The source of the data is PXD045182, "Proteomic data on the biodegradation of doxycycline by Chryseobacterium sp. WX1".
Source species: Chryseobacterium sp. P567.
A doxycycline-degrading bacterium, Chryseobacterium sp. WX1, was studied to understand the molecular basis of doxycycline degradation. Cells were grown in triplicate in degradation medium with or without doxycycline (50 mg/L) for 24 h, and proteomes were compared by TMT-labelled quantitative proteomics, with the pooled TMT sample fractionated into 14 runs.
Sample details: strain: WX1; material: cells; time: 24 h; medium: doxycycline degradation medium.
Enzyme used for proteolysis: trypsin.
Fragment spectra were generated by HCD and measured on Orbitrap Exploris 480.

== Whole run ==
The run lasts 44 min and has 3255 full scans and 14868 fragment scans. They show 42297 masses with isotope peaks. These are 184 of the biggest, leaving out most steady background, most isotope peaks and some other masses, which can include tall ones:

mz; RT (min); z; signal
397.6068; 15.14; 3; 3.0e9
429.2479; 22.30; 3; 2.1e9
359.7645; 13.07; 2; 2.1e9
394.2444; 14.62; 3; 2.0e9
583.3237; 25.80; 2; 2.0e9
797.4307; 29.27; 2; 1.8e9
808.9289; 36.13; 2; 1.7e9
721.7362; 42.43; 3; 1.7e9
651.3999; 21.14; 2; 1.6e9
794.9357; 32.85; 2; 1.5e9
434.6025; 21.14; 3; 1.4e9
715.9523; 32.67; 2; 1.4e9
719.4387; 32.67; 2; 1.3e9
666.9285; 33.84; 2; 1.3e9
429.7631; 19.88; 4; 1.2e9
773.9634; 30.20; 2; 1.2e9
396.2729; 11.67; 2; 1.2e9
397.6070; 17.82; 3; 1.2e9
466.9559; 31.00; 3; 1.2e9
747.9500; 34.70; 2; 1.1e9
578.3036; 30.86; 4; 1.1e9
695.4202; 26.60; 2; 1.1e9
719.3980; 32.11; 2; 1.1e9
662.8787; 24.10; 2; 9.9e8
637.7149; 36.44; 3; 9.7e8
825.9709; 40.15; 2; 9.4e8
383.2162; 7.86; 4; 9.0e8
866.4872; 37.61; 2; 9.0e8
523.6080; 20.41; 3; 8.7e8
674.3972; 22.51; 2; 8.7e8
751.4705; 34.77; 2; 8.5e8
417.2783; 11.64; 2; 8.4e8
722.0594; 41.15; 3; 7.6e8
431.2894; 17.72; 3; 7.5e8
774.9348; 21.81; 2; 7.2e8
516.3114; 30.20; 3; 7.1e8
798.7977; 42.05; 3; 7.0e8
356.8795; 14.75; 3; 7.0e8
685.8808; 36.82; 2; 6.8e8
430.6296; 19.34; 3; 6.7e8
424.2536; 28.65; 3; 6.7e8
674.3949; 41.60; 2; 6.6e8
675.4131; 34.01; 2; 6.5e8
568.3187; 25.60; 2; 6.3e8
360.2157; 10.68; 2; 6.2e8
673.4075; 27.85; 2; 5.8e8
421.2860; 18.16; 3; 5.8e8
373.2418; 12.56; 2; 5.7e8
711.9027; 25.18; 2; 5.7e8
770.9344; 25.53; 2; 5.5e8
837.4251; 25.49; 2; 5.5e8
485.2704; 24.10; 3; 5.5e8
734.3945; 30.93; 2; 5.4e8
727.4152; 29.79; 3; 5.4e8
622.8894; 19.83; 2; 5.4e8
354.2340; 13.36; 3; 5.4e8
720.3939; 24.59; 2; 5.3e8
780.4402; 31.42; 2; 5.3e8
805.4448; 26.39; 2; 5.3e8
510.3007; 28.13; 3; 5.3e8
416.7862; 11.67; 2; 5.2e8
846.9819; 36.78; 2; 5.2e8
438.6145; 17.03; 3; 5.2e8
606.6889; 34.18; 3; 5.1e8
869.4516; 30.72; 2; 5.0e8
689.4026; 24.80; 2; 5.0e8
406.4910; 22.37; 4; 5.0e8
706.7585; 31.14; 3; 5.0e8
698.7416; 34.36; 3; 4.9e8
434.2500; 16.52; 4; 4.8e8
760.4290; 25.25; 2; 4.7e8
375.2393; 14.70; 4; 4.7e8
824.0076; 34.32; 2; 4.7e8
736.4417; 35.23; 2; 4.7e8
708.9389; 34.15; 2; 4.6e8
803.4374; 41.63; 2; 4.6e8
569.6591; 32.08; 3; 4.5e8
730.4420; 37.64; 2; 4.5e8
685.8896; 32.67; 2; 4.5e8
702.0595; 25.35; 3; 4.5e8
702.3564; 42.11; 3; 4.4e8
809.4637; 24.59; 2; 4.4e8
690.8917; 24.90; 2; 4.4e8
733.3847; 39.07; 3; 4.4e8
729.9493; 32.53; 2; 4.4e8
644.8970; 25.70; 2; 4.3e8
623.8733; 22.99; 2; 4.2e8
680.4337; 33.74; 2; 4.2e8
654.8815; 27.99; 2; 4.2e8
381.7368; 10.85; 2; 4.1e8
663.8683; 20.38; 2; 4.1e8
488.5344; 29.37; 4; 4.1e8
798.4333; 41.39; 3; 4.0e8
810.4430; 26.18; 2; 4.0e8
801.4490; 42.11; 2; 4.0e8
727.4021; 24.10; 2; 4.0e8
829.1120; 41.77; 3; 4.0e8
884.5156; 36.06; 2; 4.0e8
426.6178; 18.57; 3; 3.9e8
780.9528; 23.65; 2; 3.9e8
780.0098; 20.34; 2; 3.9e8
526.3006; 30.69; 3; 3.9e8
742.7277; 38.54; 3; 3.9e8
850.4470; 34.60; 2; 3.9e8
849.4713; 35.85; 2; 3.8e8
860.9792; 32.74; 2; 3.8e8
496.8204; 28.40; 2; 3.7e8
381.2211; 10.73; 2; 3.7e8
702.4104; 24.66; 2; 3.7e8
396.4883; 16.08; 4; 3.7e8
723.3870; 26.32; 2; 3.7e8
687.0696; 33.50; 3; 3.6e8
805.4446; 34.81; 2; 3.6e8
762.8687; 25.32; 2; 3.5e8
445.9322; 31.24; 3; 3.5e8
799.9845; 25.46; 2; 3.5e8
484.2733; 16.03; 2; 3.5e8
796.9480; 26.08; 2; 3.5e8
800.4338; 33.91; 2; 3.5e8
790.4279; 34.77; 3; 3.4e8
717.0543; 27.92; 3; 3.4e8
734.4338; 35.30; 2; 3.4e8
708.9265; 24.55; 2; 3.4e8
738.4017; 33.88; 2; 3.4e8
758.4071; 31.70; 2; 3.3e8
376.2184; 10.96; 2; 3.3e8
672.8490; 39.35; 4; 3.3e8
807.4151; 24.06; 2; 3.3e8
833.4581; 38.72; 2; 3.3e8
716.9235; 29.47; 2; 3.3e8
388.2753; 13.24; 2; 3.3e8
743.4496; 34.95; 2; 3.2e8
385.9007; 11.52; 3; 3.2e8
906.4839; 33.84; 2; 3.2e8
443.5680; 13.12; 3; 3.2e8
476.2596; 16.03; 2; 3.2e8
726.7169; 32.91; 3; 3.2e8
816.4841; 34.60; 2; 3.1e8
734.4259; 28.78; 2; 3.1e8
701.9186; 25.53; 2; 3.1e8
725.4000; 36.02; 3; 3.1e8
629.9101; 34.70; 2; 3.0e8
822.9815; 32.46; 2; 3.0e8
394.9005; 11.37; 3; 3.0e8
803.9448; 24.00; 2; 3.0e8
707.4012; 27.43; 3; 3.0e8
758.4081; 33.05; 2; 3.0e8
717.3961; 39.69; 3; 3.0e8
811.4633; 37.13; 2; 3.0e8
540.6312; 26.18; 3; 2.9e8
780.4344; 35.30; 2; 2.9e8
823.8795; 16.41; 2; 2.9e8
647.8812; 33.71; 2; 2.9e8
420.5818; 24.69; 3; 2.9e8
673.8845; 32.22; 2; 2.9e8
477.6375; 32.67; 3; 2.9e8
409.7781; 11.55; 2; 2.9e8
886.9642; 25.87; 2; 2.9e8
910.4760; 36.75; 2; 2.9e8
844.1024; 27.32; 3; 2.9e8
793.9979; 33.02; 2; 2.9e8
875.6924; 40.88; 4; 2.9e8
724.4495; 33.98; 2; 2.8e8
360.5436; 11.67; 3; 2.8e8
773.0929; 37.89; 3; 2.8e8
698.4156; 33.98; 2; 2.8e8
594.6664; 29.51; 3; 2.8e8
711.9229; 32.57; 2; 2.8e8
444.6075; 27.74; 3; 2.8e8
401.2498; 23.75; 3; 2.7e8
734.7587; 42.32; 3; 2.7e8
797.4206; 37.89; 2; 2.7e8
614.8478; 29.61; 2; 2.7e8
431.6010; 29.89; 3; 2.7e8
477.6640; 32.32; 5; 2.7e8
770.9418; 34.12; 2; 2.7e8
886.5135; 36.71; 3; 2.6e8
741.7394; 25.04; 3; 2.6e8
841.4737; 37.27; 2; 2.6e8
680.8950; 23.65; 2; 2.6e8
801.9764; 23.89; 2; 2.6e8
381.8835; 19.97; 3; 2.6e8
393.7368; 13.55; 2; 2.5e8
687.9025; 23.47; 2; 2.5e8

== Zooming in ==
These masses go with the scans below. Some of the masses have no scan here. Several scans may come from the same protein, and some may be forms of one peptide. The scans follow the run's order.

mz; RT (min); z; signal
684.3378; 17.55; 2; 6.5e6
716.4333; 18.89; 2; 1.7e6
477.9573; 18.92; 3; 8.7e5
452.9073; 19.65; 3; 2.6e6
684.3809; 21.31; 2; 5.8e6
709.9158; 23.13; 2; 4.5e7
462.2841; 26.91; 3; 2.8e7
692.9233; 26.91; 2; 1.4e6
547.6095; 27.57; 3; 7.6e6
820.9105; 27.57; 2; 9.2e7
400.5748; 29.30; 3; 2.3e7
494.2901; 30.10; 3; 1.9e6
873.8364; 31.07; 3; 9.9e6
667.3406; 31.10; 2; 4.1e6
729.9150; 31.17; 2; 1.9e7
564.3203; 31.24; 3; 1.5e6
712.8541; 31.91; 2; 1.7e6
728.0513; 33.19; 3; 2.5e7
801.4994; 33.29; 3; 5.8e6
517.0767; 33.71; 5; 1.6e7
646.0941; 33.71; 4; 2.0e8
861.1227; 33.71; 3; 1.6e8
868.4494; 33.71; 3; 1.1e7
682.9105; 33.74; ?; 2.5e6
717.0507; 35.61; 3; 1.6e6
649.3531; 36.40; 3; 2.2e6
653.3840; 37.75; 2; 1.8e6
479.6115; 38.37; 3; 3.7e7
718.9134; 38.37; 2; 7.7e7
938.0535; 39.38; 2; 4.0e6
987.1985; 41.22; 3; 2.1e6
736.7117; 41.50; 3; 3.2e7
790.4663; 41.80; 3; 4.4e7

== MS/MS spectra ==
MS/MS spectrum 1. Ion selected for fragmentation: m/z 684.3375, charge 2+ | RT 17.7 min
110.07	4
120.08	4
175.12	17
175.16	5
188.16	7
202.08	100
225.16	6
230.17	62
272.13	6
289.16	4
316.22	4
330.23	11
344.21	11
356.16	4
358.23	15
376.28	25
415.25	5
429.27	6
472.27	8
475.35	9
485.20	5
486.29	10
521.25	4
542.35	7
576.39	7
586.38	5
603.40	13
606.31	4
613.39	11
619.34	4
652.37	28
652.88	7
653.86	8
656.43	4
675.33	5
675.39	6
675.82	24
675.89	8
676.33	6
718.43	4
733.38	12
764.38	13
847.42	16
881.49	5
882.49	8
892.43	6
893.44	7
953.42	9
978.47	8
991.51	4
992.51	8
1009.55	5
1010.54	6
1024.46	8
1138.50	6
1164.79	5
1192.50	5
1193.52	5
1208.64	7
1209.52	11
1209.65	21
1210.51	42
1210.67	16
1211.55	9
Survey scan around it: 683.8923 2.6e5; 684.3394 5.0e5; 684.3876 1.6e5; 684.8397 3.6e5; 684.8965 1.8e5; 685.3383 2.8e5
Candidate: [+229.1629]-NAGFNNMTNR
Assignment confidence: very high, 99%
Labelled peaks: 120.08 imm F, 175.12 y1+, 230.17 intact tag, 272.13 y2-NH3+, 289.16 y2+, 316.22 a1+, 344.21 b1+, 415.25 b2+, 472.27 b3+, 521.25 y4+, 619.34 b4+, 675.33 prec-H2O++, 675.82 prec-NH3++, 733.38 b5+, 847.42 b6+, 953.42 y8+, 978.47 b7+, 1024.46 y9+

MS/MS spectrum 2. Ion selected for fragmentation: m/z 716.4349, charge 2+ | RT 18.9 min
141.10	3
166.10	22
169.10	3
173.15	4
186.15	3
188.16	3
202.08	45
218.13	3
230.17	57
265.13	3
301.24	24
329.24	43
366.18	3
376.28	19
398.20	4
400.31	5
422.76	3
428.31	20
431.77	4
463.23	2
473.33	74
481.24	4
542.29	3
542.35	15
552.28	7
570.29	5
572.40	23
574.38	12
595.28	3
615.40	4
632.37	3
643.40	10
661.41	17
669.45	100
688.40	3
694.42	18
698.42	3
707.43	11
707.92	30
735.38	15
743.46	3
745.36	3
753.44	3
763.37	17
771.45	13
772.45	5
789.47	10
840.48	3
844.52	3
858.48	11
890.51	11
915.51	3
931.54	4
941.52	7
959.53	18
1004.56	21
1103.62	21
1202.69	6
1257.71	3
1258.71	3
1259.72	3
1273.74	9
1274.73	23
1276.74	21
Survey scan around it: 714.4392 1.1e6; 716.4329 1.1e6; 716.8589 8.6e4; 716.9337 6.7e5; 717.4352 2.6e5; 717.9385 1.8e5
Candidate: [+229.1629]-VVNTQSTPK[+229.1629]
Assignment confidence: very high, 99%
Labelled peaks: 230.17 intact tag, 301.24 a1+, 329.24 b1+, 376.28 y1+, 400.31 a2+, 428.31 b2+, 473.33 y2+, 542.35 b3+, 574.38 y3+, 615.40 a4+, 643.40 b4+, 661.41 y4+, 707.43 prec-H2O++, 707.92 prec-NH3++, 743.46 a5+, 753.44 b5-H2O+, 771.45 b5+, 772.45 y5-NH3+, 789.47 y5+, 840.48 b6-H2O+, 858.48 b6+, 890.51 y6+, 931.54 a7+, 941.52 b7-H2O+, 959.53 b7+, 1004.56 y7+, 1103.62 y8+

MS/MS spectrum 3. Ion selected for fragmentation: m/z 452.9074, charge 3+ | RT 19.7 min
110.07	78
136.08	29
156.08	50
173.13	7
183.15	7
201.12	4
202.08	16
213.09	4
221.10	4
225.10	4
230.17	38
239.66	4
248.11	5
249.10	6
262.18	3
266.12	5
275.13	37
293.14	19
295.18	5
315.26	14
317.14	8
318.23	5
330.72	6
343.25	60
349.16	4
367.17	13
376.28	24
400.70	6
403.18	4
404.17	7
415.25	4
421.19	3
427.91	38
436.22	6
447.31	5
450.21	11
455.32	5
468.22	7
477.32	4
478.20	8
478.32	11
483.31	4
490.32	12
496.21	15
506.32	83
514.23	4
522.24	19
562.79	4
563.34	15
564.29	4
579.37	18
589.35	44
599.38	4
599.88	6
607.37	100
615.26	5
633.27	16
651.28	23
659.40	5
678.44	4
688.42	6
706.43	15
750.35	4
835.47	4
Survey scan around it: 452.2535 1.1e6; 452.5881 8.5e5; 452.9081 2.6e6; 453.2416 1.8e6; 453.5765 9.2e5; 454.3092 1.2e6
Candidate: no peptide assigned

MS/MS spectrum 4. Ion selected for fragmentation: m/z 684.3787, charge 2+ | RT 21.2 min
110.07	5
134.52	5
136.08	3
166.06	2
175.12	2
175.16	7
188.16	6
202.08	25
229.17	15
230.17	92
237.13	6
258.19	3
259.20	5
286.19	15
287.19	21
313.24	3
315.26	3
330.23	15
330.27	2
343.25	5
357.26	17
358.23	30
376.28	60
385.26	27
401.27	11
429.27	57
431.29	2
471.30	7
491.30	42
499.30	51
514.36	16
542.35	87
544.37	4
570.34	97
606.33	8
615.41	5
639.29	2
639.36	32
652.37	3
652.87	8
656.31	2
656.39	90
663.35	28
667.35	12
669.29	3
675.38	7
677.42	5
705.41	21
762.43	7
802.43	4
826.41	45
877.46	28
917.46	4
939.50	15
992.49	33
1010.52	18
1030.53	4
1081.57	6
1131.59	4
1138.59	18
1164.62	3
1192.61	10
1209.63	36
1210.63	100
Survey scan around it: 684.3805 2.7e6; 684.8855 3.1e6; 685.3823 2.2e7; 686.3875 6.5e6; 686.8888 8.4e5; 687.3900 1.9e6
Candidate: [+229.1629]-GAAIYGDDK[+229.1629]
Assignment confidence: very high, 99%
Labelled peaks: 136.08 imm Y, 230.17 intact tag, 259.20 a1+, 287.19 b1+, 330.23 a2+, 358.23 b2+, 376.28 y1+, 401.27 a3+, 429.27 b3+, 491.30 y2+, 514.36 a4+, 542.35 b4+, 606.33 y3+, 663.35 y4+, 675.38 prec-H2O++, 677.42 a5+, 705.41 b5+, 762.43 b6+, 826.41 y5+, 877.46 b7+, 939.50 y6+, 992.49 b8+, 1081.57 y8+

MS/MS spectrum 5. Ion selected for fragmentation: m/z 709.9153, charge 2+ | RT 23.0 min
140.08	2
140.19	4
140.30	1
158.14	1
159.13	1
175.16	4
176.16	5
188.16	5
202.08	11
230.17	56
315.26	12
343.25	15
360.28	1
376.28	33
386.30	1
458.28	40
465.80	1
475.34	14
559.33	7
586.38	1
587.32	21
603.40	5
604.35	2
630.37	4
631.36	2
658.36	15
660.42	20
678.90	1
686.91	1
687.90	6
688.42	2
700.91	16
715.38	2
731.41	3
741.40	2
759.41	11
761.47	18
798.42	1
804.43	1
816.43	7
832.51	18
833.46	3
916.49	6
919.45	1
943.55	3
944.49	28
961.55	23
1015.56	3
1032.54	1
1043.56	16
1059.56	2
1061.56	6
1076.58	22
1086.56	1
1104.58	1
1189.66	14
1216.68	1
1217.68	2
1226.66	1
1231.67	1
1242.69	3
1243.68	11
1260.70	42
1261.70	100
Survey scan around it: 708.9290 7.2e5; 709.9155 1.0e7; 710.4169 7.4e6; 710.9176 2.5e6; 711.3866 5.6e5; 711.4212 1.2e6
Candidate: [+229.1629]-LDEATGQVK[+229.1629]
Assignment confidence: very high, 99%
Labelled peaks: 230.17 intact tag, 315.26 a1+, 343.25 b1+, 376.28 y1+, 458.28 b2+, 475.34 y2+, 559.33 a3+, 586.38 y3-NH3+, 587.32 b3+, 603.40 y3+, 630.37 a4+, 658.36 b4+, 660.42 y4+, 700.91 prec-H2O++, 731.41 a5+, 741.40 b5-H2O+, 759.41 b5+, 761.47 y5+, 798.42 b6-H2O+, 816.43 b6+, 832.51 y6+, 916.49 a7+, 943.55 y7-H2O+, 944.49 b7+, 961.55 y7+, 1015.56 a8+, 1043.56 b8+, 1059.56 y8-NH3+, 1076.58 y8+

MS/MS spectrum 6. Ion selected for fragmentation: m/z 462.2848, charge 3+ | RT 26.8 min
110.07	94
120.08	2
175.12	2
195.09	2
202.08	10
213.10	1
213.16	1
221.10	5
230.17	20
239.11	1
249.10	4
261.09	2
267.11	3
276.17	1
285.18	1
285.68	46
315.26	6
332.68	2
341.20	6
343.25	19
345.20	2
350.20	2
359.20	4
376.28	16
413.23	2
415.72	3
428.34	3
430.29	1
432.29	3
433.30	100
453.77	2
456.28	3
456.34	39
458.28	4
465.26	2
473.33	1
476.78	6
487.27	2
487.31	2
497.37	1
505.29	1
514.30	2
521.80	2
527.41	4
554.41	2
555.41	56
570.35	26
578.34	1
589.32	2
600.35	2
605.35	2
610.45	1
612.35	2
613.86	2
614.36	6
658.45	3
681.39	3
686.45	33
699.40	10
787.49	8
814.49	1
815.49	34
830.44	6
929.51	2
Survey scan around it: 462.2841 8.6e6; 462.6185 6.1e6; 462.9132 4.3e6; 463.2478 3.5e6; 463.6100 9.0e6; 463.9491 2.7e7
Candidate: [+229.1629]-IIVMEHGK[+229.1629]
Assignment confidence: very high, 99%
Labelled peaks: 110.07 imm H, 195.09 int. HG, 213.16 int. IV, 230.17 intact tag, 239.11 int. EH-CO, 249.10 int. EH-H2O, 261.09 int. ME, 267.11 int. EH, 285.68 y3++, 315.26 a1+, 341.20 y4-H2O++, 343.25 b1+, 350.20 y4++, 376.28 y1+, 415.72 y5++, 428.34 a2+, 433.30 y2+, 456.28 prec-H2O+++, 456.34 b2+, 465.26 y6++, 476.78 b6++, 505.29 b7++, 521.80 y7++, 527.41 a3+, 555.41 b3+, 570.35 y3+, 658.45 a4+, 681.39 y4-H2O+, 686.45 b4+, 699.40 y4+, 787.49 a5+, 815.49 b5+, 830.44 y5+, 929.51 y6+

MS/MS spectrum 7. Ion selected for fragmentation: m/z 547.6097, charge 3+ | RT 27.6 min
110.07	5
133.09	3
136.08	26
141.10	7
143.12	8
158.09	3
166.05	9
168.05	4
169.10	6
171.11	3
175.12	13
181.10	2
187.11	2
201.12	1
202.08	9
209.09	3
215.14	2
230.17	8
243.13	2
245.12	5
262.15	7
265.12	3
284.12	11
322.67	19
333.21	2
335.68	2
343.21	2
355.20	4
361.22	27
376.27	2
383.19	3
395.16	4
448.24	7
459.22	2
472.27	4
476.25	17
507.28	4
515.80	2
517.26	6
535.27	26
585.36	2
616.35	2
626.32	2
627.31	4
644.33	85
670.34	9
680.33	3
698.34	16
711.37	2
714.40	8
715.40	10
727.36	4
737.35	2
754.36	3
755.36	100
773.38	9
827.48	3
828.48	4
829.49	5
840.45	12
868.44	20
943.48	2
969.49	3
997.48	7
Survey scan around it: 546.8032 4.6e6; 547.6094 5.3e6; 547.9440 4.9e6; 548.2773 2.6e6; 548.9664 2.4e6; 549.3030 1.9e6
Candidate: [+229.1629]-MSSYGLEPADVSR
Assignment confidence: very high, 99%
Labelled peaks: 136.08 imm Y, 141.10 int. PA-CO, 143.12 int. GL-CO, 158.09 y1-NH3+, 169.10 int. PA, 171.11 int. GL, 175.12 y1+, 187.11 int. VS, 215.14 int. LE-CO, 230.17 intact tag, 243.13 int. LE, 245.12 y2-NH3+, 262.15 y2+, 284.12 int. PAD, 322.67 y6++, 333.21 a1+, 343.21 y3-H2O+, 361.22 y3+, 383.19 int. PADV, 395.16 int. SSYG, 448.24 b2+, 459.22 y4-NH3+, 476.25 y4+, 507.28 a3+, 517.26 b3-H2O+, 535.27 b3+, 626.32 y6-H2O+, 627.31 y6-NH3+, 644.33 y6+, 670.34 a4+, 680.33 b4-H2O+, 698.34 b4+, 727.36 a5+, 737.35 b5-H2O+, 755.36 b5+, 773.38 y7+, 840.45 a6+, 868.44 b6+, 943.48 y9+, 969.49 a7+, 997.48 b7+

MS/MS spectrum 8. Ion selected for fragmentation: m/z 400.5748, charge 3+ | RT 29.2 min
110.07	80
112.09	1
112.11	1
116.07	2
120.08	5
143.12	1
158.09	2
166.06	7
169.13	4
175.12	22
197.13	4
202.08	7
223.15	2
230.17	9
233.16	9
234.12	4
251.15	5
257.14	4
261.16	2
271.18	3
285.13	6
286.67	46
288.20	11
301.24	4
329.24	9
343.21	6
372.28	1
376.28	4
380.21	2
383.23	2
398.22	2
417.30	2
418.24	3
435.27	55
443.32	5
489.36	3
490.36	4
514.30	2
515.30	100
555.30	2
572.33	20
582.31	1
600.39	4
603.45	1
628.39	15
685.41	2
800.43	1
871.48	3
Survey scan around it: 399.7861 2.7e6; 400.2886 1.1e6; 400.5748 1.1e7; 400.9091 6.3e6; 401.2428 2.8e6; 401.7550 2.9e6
Candidate: [+229.1629]-GDILHLFR
Assignment confidence: low, 60%
Labelled peaks: 110.07 imm H, 112.09 imm R-NH3, 120.08 imm F, 158.09 y1-NH3+, 175.12 y1+, 223.15 int. LH-CO, 230.17 intact tag, 233.16 int. LF-CO, 251.15 int. LH, 261.16 int. LF, 286.67 y4++, 343.21 y5++, 383.23 b5++, 398.22 int. HLF, 418.24 y3-NH3+, 435.27 y3+, 515.30 b3+, 555.30 y4-NH3+, 572.33 y4+, 600.39 a4+, 628.39 b4+, 685.41 y5+

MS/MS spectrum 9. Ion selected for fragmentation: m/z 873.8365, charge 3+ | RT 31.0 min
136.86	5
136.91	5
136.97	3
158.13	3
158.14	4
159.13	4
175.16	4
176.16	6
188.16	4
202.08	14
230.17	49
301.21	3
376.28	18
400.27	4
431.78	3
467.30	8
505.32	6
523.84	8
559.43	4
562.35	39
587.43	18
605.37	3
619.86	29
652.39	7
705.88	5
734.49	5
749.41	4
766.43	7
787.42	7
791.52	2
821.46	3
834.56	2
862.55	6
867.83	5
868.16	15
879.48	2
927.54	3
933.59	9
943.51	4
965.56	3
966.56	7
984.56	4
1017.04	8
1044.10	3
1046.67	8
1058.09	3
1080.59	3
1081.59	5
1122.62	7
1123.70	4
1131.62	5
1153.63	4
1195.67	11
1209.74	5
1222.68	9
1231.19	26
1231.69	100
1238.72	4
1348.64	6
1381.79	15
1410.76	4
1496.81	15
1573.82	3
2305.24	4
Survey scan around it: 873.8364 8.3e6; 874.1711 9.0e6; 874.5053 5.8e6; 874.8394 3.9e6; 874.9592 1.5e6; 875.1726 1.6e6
Candidate: [+229.1629]-K[+229.1629]FGAAIYGDDK[+229.1629]NFEK[+229.1629]
Assignment confidence: very high, 99%
Labelled peaks: 230.17 intact tag, 376.28 y1+, 431.78 b4++, 467.30 b5++, 505.32 y2+, 523.84 b6++, 559.43 a1+, 562.35 y5++, 587.43 b1+, 605.37 b7++, 619.86 y6++, 652.39 y3+, 705.88 y8++, 734.49 b2+, 749.41 y4-NH3+, 766.43 y4+, 787.42 y9++, 791.52 b3+, 834.56 a4+, 862.55 b4+, 867.83 prec-H2O+++, 868.16 prec-NH3+++, 879.48 y11++, 927.54 b11++, 933.59 b5+, 943.51 y13++, 984.56 b12++, 1017.04 y14++, 1046.67 b6+, 1058.09 b13++, 1122.62 b14++, 1209.74 b7+, 1238.72 y6+, 1381.79 b9+, 1410.76 y8+, 1496.81 b10+, 1573.82 y9+

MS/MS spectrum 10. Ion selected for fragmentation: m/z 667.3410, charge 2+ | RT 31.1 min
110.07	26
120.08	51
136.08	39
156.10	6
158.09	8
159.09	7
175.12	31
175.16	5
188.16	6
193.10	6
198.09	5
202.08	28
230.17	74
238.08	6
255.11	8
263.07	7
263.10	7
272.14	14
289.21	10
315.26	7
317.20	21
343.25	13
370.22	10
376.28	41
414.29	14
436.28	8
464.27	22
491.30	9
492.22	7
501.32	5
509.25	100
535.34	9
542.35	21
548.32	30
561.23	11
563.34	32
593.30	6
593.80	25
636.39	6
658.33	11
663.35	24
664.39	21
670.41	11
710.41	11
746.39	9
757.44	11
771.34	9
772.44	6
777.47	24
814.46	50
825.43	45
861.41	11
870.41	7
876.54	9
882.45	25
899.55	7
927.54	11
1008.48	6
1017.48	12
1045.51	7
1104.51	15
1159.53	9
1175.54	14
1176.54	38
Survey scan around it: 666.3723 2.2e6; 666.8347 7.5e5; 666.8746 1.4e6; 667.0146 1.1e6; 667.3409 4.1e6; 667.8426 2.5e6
Candidate: [+229.1629]-SFVFDGYNR
Assignment confidence: very high, 99%
Labelled peaks: 120.08 imm F, 136.08 imm Y, 158.09 y1-NH3+, 175.12 y1+, 230.17 intact tag, 263.10 int. FD, 272.14 y2-NH3+, 289.21 a1+, 317.20 b1+, 436.28 a2+, 464.27 b2+, 492.22 y4-NH3+, 509.25 y4+, 535.34 a3+, 563.34 b3+, 658.33 prec-H2O++, 710.41 b4+, 771.34 y6+, 825.43 b5+, 870.41 y7+, 882.45 b6+, 1017.48 y8+, 1045.51 b7+

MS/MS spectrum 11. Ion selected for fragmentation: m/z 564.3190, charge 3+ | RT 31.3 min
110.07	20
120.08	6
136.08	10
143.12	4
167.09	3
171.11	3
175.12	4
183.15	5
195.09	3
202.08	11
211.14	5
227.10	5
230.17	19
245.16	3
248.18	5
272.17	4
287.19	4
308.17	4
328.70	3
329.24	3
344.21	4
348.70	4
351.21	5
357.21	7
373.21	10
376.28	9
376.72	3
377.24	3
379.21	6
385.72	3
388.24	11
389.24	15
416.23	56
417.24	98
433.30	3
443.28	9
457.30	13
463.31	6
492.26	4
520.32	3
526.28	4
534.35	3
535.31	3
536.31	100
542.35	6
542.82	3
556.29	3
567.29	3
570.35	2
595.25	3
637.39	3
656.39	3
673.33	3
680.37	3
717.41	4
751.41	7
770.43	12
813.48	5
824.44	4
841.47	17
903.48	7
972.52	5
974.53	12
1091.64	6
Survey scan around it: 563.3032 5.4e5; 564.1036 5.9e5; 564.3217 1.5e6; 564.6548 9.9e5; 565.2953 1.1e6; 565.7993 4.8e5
Candidate: [+229.1629]-VNVNGGAVALGHPLGS
Assignment confidence: low, 50%
Alternatives: [+229.1629]-VNVNGGAVAIGHPLGS (low, 50%)
Labelled peaks for the leading candidate: 110.07 imm H, 230.17 intact tag, 329.24 b1+, 373.21 y4+, 443.28 b2+, 542.35 b3+, 567.29 y6+, 656.39 b4+, 680.37 y7+, 751.41 y8+, 770.43 b6+, 813.48 a7+, 824.44 b7-NH3+, 841.47 b7+

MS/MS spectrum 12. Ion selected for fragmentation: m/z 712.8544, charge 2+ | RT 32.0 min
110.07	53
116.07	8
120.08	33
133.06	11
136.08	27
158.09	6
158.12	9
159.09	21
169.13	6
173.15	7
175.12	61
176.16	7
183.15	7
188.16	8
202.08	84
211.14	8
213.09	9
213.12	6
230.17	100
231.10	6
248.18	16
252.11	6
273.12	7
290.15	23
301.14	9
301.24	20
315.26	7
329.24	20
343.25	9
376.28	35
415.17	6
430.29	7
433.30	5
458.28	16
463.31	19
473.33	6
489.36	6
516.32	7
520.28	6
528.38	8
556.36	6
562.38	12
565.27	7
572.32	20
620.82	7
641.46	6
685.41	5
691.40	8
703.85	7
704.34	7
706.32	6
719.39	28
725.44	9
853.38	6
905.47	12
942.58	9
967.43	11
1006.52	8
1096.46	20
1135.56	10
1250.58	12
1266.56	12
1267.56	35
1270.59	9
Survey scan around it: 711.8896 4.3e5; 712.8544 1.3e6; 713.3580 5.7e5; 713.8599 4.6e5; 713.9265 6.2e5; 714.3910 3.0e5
Candidate: [+229.1629]-VENFWTEDR
Assignment confidence: very high, 99%
Labelled peaks: 120.08 imm F, 158.09 y1-NH3+, 159.09 imm W, 175.12 y1+, 230.17 intact tag, 252.11 y4-NH3++, 273.12 y2-NH3+, 290.15 y2+, 301.24 a1+, 329.24 b1+, 430.29 a2+, 458.28 b2+, 572.32 b3+, 691.40 a4+, 703.85 prec-H2O++, 704.34 prec-NH3++, 706.32 y5+, 719.39 b4+, 853.38 y6+, 905.47 b5+, 967.43 y7+, 1006.52 b6+, 1096.46 y8+, 1135.56 b7+, 1250.58 b8+

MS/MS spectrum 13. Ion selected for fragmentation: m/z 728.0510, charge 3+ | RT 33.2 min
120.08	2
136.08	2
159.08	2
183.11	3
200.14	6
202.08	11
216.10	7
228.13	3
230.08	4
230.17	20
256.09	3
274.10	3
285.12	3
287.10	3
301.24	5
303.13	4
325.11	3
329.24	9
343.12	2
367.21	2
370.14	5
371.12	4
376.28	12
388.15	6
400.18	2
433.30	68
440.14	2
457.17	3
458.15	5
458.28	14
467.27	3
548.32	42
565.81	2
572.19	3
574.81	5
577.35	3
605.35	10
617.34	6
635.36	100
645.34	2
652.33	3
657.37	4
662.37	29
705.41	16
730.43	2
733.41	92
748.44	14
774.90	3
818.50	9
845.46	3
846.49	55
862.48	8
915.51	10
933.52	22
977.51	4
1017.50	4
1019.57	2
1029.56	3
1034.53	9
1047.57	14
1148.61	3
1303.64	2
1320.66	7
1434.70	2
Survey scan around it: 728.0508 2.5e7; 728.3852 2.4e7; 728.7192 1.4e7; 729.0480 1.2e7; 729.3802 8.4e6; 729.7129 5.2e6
Candidate: [+229.1629]-VEFGAISNTGDNLSN[+0.9840]GK[+229.1629]
Assignment confidence: very high, 99%
Labelled peaks: 120.08 imm F, 159.08 int. TG, 200.14 int. NL-CO, 216.10 int. NT, 228.13 int. NL, 230.08 int. DN, 230.17 intact tag, 256.09 int. TGD-H2O, 274.10 int. TGD, 285.12 int. SNT-H2O, 287.10 int. GDN, 301.24 a1+, 303.13 int. SNT, 329.24 b1+, 376.28 y1+, 388.15 int. NTGD, 400.18 int. GDNL, 433.30 y2+, 458.28 b2+, 548.32 y3+, 577.35 a3+, 605.35 b3+, 617.34 y4-H2O+, 635.36 y4+, 662.37 b4+, 705.41 a5+, 730.43 y5-H2O+, 733.41 b5+, 748.44 y5+, 818.50 a6+, 845.46 y6-NH3+, 846.49 b6+, 862.48 y6+, 915.51 b7-H2O+, 933.52 b7+, 977.51 y7+, 1017.50 y8-NH3+, 1019.57 a8+, 1029.56 b8-H2O+, 1034.53 y8+, 1047.57 b8+, 1148.61 b9+, 1303.64 b11-NH3+, 1320.66 b11+, 1434.70 b12+

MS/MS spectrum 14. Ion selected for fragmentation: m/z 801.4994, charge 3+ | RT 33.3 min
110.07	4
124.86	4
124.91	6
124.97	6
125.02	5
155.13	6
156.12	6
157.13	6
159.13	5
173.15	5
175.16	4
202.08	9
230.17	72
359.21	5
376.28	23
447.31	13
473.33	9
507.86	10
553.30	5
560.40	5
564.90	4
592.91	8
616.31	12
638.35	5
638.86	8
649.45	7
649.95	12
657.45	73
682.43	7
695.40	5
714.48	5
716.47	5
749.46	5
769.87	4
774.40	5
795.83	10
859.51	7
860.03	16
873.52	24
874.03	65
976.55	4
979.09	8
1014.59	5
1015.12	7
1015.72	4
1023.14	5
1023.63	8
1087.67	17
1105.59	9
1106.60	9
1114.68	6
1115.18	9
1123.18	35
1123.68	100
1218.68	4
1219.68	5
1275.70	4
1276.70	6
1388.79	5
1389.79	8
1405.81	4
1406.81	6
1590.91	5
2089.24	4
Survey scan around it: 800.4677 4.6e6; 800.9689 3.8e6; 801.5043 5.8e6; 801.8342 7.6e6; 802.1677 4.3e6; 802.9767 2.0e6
Candidate: [+229.1629]-EK[+229.1629]MEELGLK[+229.1629]PLAK[+229.1629]
Assignment confidence: very high, 99%
Labelled peaks: 230.17 intact tag, 359.21 b1+, 376.28 y1+, 447.31 y2+, 507.86 y5++, 553.30 b5++, 560.40 y3+, 592.91 y7++, 638.35 b7++, 649.45 y8++, 657.45 y4+, 716.47 b2+, 795.83 prec-NH3+++, 873.52 b9++, 976.55 b4+, 1105.59 b5+, 1106.60 b5+ isotope, 1218.68 b6+, 1219.68 b6+ isotope, 1275.70 b7+, 1276.70 b7+ isotope, 1388.79 b8+

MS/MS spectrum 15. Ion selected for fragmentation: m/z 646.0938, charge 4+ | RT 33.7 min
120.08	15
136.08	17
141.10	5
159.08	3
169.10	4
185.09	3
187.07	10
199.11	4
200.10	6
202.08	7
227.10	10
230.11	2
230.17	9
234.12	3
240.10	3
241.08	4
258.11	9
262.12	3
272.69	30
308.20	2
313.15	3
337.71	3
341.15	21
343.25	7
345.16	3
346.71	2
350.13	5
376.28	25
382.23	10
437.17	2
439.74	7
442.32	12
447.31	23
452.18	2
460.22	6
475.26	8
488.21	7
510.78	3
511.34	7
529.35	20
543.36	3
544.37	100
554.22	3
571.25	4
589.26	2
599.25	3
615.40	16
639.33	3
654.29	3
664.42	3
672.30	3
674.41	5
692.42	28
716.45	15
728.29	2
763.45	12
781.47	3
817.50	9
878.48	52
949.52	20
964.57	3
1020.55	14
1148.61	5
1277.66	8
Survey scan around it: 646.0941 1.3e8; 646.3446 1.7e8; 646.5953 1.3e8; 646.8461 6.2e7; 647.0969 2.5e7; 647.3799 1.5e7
Candidate: [+229.1629]-IVSYADAAQEPENFTTAPAK[+229.1629]
Assignment confidence: very high, 99%
Labelled peaks: 120.08 imm F, 136.08 imm Y, 141.10 int. AP-CO, 159.08 int. AD-CO, 169.10 int. AP, 187.07 int. AD, 199.11 int. EP-CO, 200.10 int. AQ, 227.10 int. EP, 230.11 int. QE-CO, 230.17 intact tag, 234.12 int. NF-CO, 240.10 int. QE-H2O, 258.11 int. QE, 262.12 int. NF, 272.69 y3++, 308.20 y4++, 341.15 int. PEN, 343.25 b1+, 350.13 int. YAD, 376.28 y1+, 437.17 int. SYAD, 442.32 b2+, 447.31 y2+, 488.21 int. PENF, 511.34 b3-H2O+, 529.35 b3+, 544.37 y3+, 589.26 int. PENFT, 615.40 y4+, 664.42 a4+, 674.41 b4-H2O+, 692.42 b4+, 716.45 y5+, 763.45 b5+, 817.50 y6+, 878.48 b6+, 949.52 b7+, 964.57 y7+, 1020.55 b8+, 1148.61 b9+, 1277.66 b10+

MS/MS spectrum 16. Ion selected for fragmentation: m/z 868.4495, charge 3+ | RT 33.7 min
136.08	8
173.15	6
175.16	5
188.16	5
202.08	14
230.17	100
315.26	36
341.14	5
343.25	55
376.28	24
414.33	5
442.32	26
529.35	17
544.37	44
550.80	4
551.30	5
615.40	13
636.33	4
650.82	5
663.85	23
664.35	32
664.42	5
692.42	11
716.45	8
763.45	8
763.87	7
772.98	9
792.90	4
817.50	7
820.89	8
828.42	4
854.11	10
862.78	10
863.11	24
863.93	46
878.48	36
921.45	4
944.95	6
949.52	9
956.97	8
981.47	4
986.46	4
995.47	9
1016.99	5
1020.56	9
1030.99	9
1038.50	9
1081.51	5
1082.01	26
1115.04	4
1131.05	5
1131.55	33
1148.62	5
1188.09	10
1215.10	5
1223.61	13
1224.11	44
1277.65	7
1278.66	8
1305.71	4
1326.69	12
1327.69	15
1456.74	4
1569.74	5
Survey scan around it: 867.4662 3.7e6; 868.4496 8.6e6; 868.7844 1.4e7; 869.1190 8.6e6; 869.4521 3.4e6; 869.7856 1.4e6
Compared with scan 15, this peptide measures about 21.98 Da heavier. The peaks in common include that scan's b8+, b9+, b10+, y1+, y3+, y4+, y5+ and y6+.
Candidate: [+229.1629]-IVSYADAAQEPENFTTAPAK[+229.1629] with a sodium ion in place of a proton (+21.982 Da); the site is not settled
Assignment confidence: high, 90%
Labelled peaks: 136.08 imm Y, 230.17 intact tag, 315.26 a1+, 343.25 b1+, 376.28 y1+, 414.33 a2+, 442.32 b2+, 529.35 b3+, 544.37 y3+, 615.40 y4+, 663.85 y10++, 664.35 y10++ isotope, 664.42 a4+, 692.42 b4+, 716.45 y5+, 763.45 b5+, 817.50 y6+, 862.78 prec-NH3+++, 863.11 prec-NH3+++ isotope, 878.48 b6+, 949.52 b7+, 1020.56 b8+, 1081.51 y18++, 1131.05 y19++, 1148.62 b9+, 1277.65 b10+, 1278.66 b10+ isotope, 1326.69 y10+, 1327.69 y10+ isotope

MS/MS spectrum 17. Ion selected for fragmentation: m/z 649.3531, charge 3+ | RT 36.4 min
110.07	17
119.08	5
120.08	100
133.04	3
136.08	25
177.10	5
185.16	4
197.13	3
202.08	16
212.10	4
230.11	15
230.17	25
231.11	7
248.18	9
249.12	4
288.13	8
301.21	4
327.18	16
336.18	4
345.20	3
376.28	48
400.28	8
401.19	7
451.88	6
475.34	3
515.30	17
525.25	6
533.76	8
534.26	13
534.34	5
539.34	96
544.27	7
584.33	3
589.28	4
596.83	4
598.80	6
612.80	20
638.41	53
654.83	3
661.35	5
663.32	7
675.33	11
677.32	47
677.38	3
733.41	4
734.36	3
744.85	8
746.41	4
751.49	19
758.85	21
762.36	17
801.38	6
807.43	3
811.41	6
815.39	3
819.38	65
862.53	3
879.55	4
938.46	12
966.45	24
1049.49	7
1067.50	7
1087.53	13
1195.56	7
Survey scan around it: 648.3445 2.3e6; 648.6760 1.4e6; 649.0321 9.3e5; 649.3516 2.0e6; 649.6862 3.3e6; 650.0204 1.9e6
Candidate: [+229.1629]-AVDC[+57.0215]SGFTQLVYK[+229.1629]
Assignment confidence: very high, 99%
Labelled peaks: 120.08 imm F, 133.04 imm C(cam), 136.08 imm Y, 212.10 int. TQ-H2O, 230.11 int. TQ, 230.17 intact tag, 231.11 int. FT-H2O, 249.12 int. FT, 301.21 b1+, 376.28 y1+, 400.28 b2+, 515.30 b3+, 539.34 y2+, 638.41 y3+, 675.33 b4+, 751.49 y4+, 762.36 b5+, 801.38 b6-H2O+, 819.38 b6+, 862.53 y5-NH3+, 879.55 y5+, 938.46 a7+, 966.45 b7+, 1049.49 b8-H2O+, 1067.50 b8+, 1195.56 b9+

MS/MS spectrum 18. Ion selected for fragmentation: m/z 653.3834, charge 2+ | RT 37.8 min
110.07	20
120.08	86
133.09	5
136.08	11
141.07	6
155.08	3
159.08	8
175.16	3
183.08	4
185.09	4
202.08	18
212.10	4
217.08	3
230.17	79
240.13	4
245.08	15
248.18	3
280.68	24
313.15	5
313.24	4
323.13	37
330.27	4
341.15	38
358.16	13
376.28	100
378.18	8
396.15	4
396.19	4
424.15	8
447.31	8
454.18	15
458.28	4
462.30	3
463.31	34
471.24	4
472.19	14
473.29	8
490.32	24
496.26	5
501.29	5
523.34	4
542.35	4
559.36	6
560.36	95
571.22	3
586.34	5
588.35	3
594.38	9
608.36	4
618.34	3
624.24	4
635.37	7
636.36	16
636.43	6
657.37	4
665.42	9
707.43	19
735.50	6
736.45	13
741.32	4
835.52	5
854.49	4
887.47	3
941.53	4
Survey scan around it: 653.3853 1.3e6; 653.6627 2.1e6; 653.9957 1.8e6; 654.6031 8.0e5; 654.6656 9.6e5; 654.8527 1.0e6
Candidate: DEILVAAFAK[+229.1629]
Assignment confidence: very high, 99%
Labelled peaks: 120.08 imm F, 217.08 a2+, 230.17 intact tag, 245.08 b2+, 358.16 b3+, 376.28 y1+, 447.31 y2+, 471.24 b4+, 594.38 y3+, 665.42 y4+, 736.45 y5+, 835.52 y6+

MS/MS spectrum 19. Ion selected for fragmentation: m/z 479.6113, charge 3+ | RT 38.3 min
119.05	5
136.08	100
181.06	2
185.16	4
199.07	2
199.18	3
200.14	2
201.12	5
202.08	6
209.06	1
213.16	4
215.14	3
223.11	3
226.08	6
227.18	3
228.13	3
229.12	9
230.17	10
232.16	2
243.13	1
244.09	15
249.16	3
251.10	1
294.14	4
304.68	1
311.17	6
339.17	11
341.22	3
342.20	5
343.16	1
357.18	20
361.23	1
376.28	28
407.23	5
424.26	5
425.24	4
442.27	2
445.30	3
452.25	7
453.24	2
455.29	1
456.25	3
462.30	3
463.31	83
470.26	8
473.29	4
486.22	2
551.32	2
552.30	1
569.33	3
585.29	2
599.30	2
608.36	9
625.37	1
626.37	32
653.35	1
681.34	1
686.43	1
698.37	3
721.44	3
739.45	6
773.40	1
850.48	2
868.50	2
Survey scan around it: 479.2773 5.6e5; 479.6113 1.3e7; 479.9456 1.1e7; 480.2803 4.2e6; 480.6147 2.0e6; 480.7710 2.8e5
Candidate: ENLIVELYSK[+229.1629]
Assignment confidence: very high, 99%
Labelled peaks: 136.08 imm Y, 185.16 int. IV-CO, 199.18 int. LI-CO, 200.14 int. NL-CO, 201.12 int. VE-CO, 213.16 int. IV, 215.14 int. EL-CO, 223.11 int. YS-CO, 226.08 b2-H2O+, 227.18 int. LI, 228.13 int. NL, 229.12 int. VE, 230.17 intact tag, 232.16 y2++, 243.13 int. EL, 244.09 b2+, 251.10 int. YS, 304.68 y3-H2O++, 339.17 b3-H2O+, 341.22 int. NLI, 342.20 int. IVE, 357.18 b3+, 361.23 y4-H2O++, 376.28 y1+, 442.27 a4+, 445.30 y2-H2O+, 452.25 b4-H2O+, 453.24 b4-NH3+, 455.29 int. LIVE, 463.31 y2+, 470.26 b4+, 551.32 b5-H2O+, 552.30 b5-NH3+, 569.33 b5+, 608.36 y3-H2O+, 626.37 y3+, 681.34 b6-NH3+, 698.37 b6+, 721.44 y4-H2O+, 739.45 y4+, 850.48 y5-H2O+, 868.50 y5+

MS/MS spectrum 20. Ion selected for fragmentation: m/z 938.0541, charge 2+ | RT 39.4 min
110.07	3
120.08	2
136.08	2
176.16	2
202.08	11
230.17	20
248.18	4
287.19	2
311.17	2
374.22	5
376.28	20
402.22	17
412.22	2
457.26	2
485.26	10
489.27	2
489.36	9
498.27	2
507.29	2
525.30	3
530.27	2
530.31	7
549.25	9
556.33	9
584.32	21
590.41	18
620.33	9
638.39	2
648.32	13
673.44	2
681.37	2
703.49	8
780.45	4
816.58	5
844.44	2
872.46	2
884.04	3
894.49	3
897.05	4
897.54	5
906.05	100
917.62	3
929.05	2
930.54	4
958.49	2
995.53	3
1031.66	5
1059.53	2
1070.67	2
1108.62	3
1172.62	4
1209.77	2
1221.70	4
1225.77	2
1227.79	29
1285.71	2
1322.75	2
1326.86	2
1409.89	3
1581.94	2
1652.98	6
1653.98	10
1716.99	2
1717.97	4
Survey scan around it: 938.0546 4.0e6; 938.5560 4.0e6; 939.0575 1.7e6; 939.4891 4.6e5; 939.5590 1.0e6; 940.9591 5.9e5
Candidate: [+229.1629]-GDM[+15.9949]VPVNTLITLK[+229.1629]
Assignment confidence: very high, 99%
Labelled peaks: 230.17 intact tag, 287.19 b1+, 311.17 int. PVN, 374.22 a2+, 376.28 y1+, 402.22 b2+, 412.22 int. PVNT, 485.26 b3-CH4SO+, 489.36 y2+, 525.30 int. PVNTL, 549.25 b3+, 584.32 b4-CH4SO+, 590.41 y3+, 620.33 a4+, 638.39 int. PVNTLI, 648.32 b4+, 681.37 b5-CH4SO+, 703.49 y4+, 780.45 b6-CH4SO+, 816.58 y5+, 844.44 b6+, 894.49 b7-CH4SO+, 906.05 prec-CH4SO++, 917.62 y6+, 929.05 prec-H2O++, 958.49 b7+, 995.53 b8-CH4SO+, 1031.66 y7+, 1059.53 b8+, 1108.62 b9-CH4SO+, 1172.62 b9+, 1209.77 y9-H2O+, 1221.70 b10-CH4SO+, 1227.79 y9+, 1285.71 b10+, 1322.75 b11-CH4SO+, 1326.86 y10+, 1409.89 y11-CH4SO+

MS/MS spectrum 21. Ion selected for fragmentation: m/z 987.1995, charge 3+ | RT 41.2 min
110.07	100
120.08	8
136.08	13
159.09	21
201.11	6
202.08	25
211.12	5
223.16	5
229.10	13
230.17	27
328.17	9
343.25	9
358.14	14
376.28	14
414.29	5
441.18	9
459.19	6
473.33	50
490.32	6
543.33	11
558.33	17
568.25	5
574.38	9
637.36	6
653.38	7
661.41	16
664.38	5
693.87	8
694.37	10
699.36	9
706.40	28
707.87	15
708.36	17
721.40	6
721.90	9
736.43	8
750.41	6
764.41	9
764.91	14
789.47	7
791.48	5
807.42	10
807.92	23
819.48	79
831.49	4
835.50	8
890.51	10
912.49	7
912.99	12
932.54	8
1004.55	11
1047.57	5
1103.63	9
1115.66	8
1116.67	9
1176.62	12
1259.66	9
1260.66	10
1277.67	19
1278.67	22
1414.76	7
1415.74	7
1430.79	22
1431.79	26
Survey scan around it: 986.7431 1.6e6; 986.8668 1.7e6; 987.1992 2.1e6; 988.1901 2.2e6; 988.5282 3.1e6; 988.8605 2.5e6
Candidate: [+229.1629]-LAEYIPMETHLPMVVNTQSTPK[+229.1629] selected as M+2
Assignment confidence: very high, 99%
Labelled peaks: 110.07 imm H, 136.08 imm Y, 201.11 int. PM-CO, 229.10 int. PM, 230.17 intact tag, 328.17 int. PMV, 343.25 b1+, 358.14 int. PME, 376.28 y1+, 414.29 b2+, 459.19 int. PMET, 473.33 y2+, 543.33 b3+, 574.38 y3+, 661.41 y4+, 706.40 b4+, 707.87 b10++, 708.36 b10++ isotope, 764.41 b11++, 764.91 b11++ isotope, 789.47 y5+, 791.48 a5+, 819.48 b5+, 890.51 y6+, 1004.55 y7+, 1047.57 b7+, 1103.63 y8+, 1176.62 b8+, 1259.66 b9-H2O+, 1260.66 b9-H2O+ isotope, 1277.67 b9+, 1278.67 b9+ isotope, 1430.79 y11+, 1431.79 y11+ isotope

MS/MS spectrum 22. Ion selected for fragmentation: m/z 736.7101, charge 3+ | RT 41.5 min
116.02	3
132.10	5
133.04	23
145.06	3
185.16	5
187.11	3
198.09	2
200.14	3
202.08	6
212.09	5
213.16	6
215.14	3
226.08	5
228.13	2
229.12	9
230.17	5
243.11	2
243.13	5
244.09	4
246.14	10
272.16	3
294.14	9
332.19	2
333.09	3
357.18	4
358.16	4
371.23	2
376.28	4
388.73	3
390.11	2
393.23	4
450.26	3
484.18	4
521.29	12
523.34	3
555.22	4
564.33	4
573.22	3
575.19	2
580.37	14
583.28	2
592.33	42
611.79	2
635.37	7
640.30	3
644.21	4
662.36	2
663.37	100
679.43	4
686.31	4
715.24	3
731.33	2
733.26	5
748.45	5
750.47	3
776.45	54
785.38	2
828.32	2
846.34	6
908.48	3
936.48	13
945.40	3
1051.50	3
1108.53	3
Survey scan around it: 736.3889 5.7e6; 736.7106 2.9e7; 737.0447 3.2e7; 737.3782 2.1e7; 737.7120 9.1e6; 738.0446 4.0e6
Candidate: [+229.1629]-YGAAAIC[+57.0215]N[+0.9840]GGGGASAIVIENL
Assignment confidence: low, 50%
Alternatives: [+229.1629]-YGAAAIC[+57.0215]N[+0.9840]GGGGASAIVIENI (low, 50%)
Labelled peaks for the leading candidate: 132.10 y1+, 133.04 imm C(cam), 185.16 int. IV-CO, 213.16 int. IV, 215.14 int. IE-CO, 226.08 int. EN-H2O, 228.13 y2-H2O+, 229.12 y2-NH3+, 230.17 intact tag, 243.11 int. GGGA, 243.13 int. IE, 244.09 int. EN, 246.14 y2+, 272.16 int. SAI, 333.09 int. C[+57.0215]N[+0.9840]G, 357.18 y3-H2O+, 358.16 y3-NH3+, 371.23 int. SAIV, 390.11 int. C[+57.0215]N[+0.9840]GG, 393.23 b1+, 450.26 b2+, 521.29 b3+, 564.33 a4+, 592.33 b4+, 635.37 a5+, 663.37 b5+, 748.45 a6+, 776.45 b6+, 908.48 a7+, 936.48 b7+, 1051.50 b8+, 1108.53 b9+

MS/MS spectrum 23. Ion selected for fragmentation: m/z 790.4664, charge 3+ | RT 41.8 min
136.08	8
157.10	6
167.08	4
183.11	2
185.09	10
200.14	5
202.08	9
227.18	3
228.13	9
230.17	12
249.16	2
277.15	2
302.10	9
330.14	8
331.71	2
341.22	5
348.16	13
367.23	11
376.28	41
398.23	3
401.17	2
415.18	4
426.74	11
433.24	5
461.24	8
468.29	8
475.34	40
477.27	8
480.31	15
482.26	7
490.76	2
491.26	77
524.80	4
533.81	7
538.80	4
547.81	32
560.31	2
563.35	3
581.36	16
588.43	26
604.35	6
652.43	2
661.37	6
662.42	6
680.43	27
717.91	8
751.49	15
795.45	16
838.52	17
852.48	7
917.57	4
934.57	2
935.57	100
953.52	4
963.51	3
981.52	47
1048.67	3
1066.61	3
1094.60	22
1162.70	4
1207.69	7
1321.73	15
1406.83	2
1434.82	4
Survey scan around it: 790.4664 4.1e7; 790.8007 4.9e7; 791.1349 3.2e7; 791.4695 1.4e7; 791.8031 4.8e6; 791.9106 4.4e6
Candidate: [+229.1629]-HITVN[+0.9840]GEILNIPSYLVK[+229.1629]
Assignment confidence: very high, 99%
Labelled peaks: 136.08 imm Y, 157.10 int. PS-CO, 167.08 int. PS-H2O, 185.09 int. PS, 200.14 int. LN-CO, 227.18 int. IL, 228.13 int. LN, 230.17 intact tag, 249.16 int. YL-CO, 277.15 int. YL, 302.10 int. N[+0.9840]GE, 330.14 int. PSY-H2O, 331.71 b4-H2O++, 341.22 int. ILN, 348.16 int. PSY, 367.23 b1+, 376.28 y1+, 398.23 b5++, 401.17 int. VN[+0.9840]GE, 415.18 int. N[+0.9840]GEI, 426.74 b6++, 461.24 int. IPSY, 468.29 y6++, 475.34 y2+, 480.31 b2+, 482.26 b7-H2O++, 491.26 b7++, 538.80 b8-H2O++, 547.81 b8++, 560.31 int. PSYLV, 563.35 b3-H2O+, 581.36 b3+, 588.43 y3+, 604.35 b9++, 652.43 a4+, 661.37 b10++, 662.42 b4-H2O+, 680.43 b4+, 717.91 b11++, 751.49 y4+, 795.45 b5+, 838.52 y5+, 852.48 b6+, 917.57 y6-H2O+, 935.57 y6+, 953.52 a7+, 963.51 b7-H2O+, 981.52 b7+, 1048.67 y7+, 1066.61 a8+, 1094.60 b8+, 1162.70 y8+, 1207.69 b9+, 1321.73 b10+, 1406.83 a11+, 1434.82 b11+

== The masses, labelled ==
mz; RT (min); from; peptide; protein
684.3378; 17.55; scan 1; [+229.1629]-NAGFNNMTNR; Efflux RND transporter permease subunit (A0A411DRR7)
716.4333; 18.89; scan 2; [+229.1629]-VVNTQSTPK[+229.1629]; Sigma-54-dependent Fis family transcriptional regulator (A0A411DP93)
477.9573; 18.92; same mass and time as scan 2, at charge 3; [+229.1629]-VVNTQSTPK[+229.1629]; Sigma-54-dependent Fis family transcriptional regulator (A0A411DP93)
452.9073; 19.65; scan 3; unassigned; -
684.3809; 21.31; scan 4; [+229.1629]-GAAIYGDDK[+229.1629]; rpsD
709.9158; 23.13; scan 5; [+229.1629]-LDEATGQVK[+229.1629]; Efflux RND transporter permease subunit (A0A411DRR7)
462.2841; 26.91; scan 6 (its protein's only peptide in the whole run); [+229.1629]-IIVMEHGK[+229.1629]; ABC transporter ATP-binding protein (A0A411DHP8) (rests on one peptide)
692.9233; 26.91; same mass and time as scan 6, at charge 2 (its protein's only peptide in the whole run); [+229.1629]-IIVMEHGK[+229.1629]; ABC transporter ATP-binding protein (A0A411DHP8) (rests on one peptide)
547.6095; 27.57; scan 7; [+229.1629]-MSSYGLEPADVSR; Efflux RND transporter permease subunit (A0A411DRR7)
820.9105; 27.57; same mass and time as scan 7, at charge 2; [+229.1629]-MSSYGLEPADVSR; Efflux RND transporter permease subunit (A0A411DRR7)
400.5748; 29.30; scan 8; [+229.1629]-GDILHLFR (uncertain); -
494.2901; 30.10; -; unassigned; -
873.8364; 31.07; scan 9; [+229.1629]-K[+229.1629]FGAAIYGDDK[+229.1629]NFEK[+229.1629]; rpsD
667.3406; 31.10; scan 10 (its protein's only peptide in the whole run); [+229.1629]-SFVFDGYNR; TonB-dependent receptor plug domain-containing protein (A0A411DM89) (or a close relative) (rests on one peptide)
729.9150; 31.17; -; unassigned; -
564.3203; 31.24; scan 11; [+229.1629]-VNVNGGAVALGHPLGS (I or L uncertain); acetyl-CoA C-acetyltransferase (A0A411DIA1)
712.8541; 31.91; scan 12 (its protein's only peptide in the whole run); [+229.1629]-VENFWTEDR; Polyketide cyclase (A0A0N0IVR5) (rests on one peptide)
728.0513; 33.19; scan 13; [+229.1629]-VEFGAISNTGDNLSN[+0.9840]GK[+229.1629]; Efflux RND transporter permease subunit (A0A411DRR7)
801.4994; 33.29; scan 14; [+229.1629]-EK[+229.1629]MEELGLK[+229.1629]PLAK[+229.1629]; acetyl-CoA C-acetyltransferase (A0A411DIA1)
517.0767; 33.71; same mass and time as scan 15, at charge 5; [+229.1629]-IVSYADAAQEPENFTTAPAK[+229.1629]; acetyl-CoA C-acetyltransferase (A0A411DIA1)
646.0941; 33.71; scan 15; [+229.1629]-IVSYADAAQEPENFTTAPAK[+229.1629]; acetyl-CoA C-acetyltransferase (A0A411DIA1)
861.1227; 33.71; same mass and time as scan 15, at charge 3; [+229.1629]-IVSYADAAQEPENFTTAPAK[+229.1629]; acetyl-CoA C-acetyltransferase (A0A411DIA1)
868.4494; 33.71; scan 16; [+229.1629]-IVSYADAAQEPENFTTAPAK[+229.1629] with a sodium ion in place of a proton (+21.982 Da); the site is not settled; acetyl-CoA C-acetyltransferase (A0A411DIA1)
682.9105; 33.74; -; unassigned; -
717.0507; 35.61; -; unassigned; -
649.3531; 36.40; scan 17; [+229.1629]-AVDC[+57.0215]SGFTQLVYK[+229.1629]; Hydrolase Nlp/P60 (A0A411DHW9)
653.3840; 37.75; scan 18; DEILVAAFAK[+229.1629]; NADH-quinone oxidoreductase subunit L (A0A1Z3W8U3)
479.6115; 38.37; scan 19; ENLIVELYSK[+229.1629]; rpsD
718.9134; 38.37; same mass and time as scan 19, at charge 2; ENLIVELYSK[+229.1629]; rpsD
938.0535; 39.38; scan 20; [+229.1629]-GDM[+15.9949]VPVNTLITLK[+229.1629]; Efflux RND transporter permease subunit (A0A411DRR7)
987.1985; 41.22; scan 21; [+229.1629]-LAEYIPMETHLPMVVNTQSTPK[+229.1629] selected as M+2; Sigma-54-dependent Fis family transcriptional regulator (A0A411DP93)
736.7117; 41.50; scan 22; [+229.1629]-YGAAAIC[+57.0215]N[+0.9840]GGGGASAIVIENL (I or L uncertain); acetyl-CoA C-acetyltransferase (A0A411DIA1)
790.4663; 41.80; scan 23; [+229.1629]-HITVN[+0.9840]GEILNIPSYLVK[+229.1629]; rpsD

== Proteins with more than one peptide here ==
- Scans 1, 5, 7, 13 and 20: 5 peptides of Efflux RND transporter permease subunit (EU348_18560, A0A411DRR7, Chryseobacterium indologenes). These scans cover residues 195-207, 266-282, 331-339, 518-527 and 795-807 of its 1052 residues.
- Scans 2 and 21: 2 peptides of Sigma-54-dependent Fis family transcriptional regulator (EU348_13635, A0A411DP93, Chryseobacterium indologenes). These scans cover residues 255-276 of its 429 residues.
- Scans 4, 9, 19 and 23: 4 peptides of Small ribosomal subunit protein uS4 (rpsD, A0A0N0IVD3, Chryseobacterium indologenes). These scans cover residues 14-28, 121-137 and 193-202 of its 202 residues.
- Scans 11, 14, 15, 16 and 22: 4 peptides of acetyl-CoA C-acetyltransferase (EU348_02640, A0A411DIA1, Chryseobacterium indologenes). These scans cover residues 262-294, 337-352 and 372-392 of its 392 residues.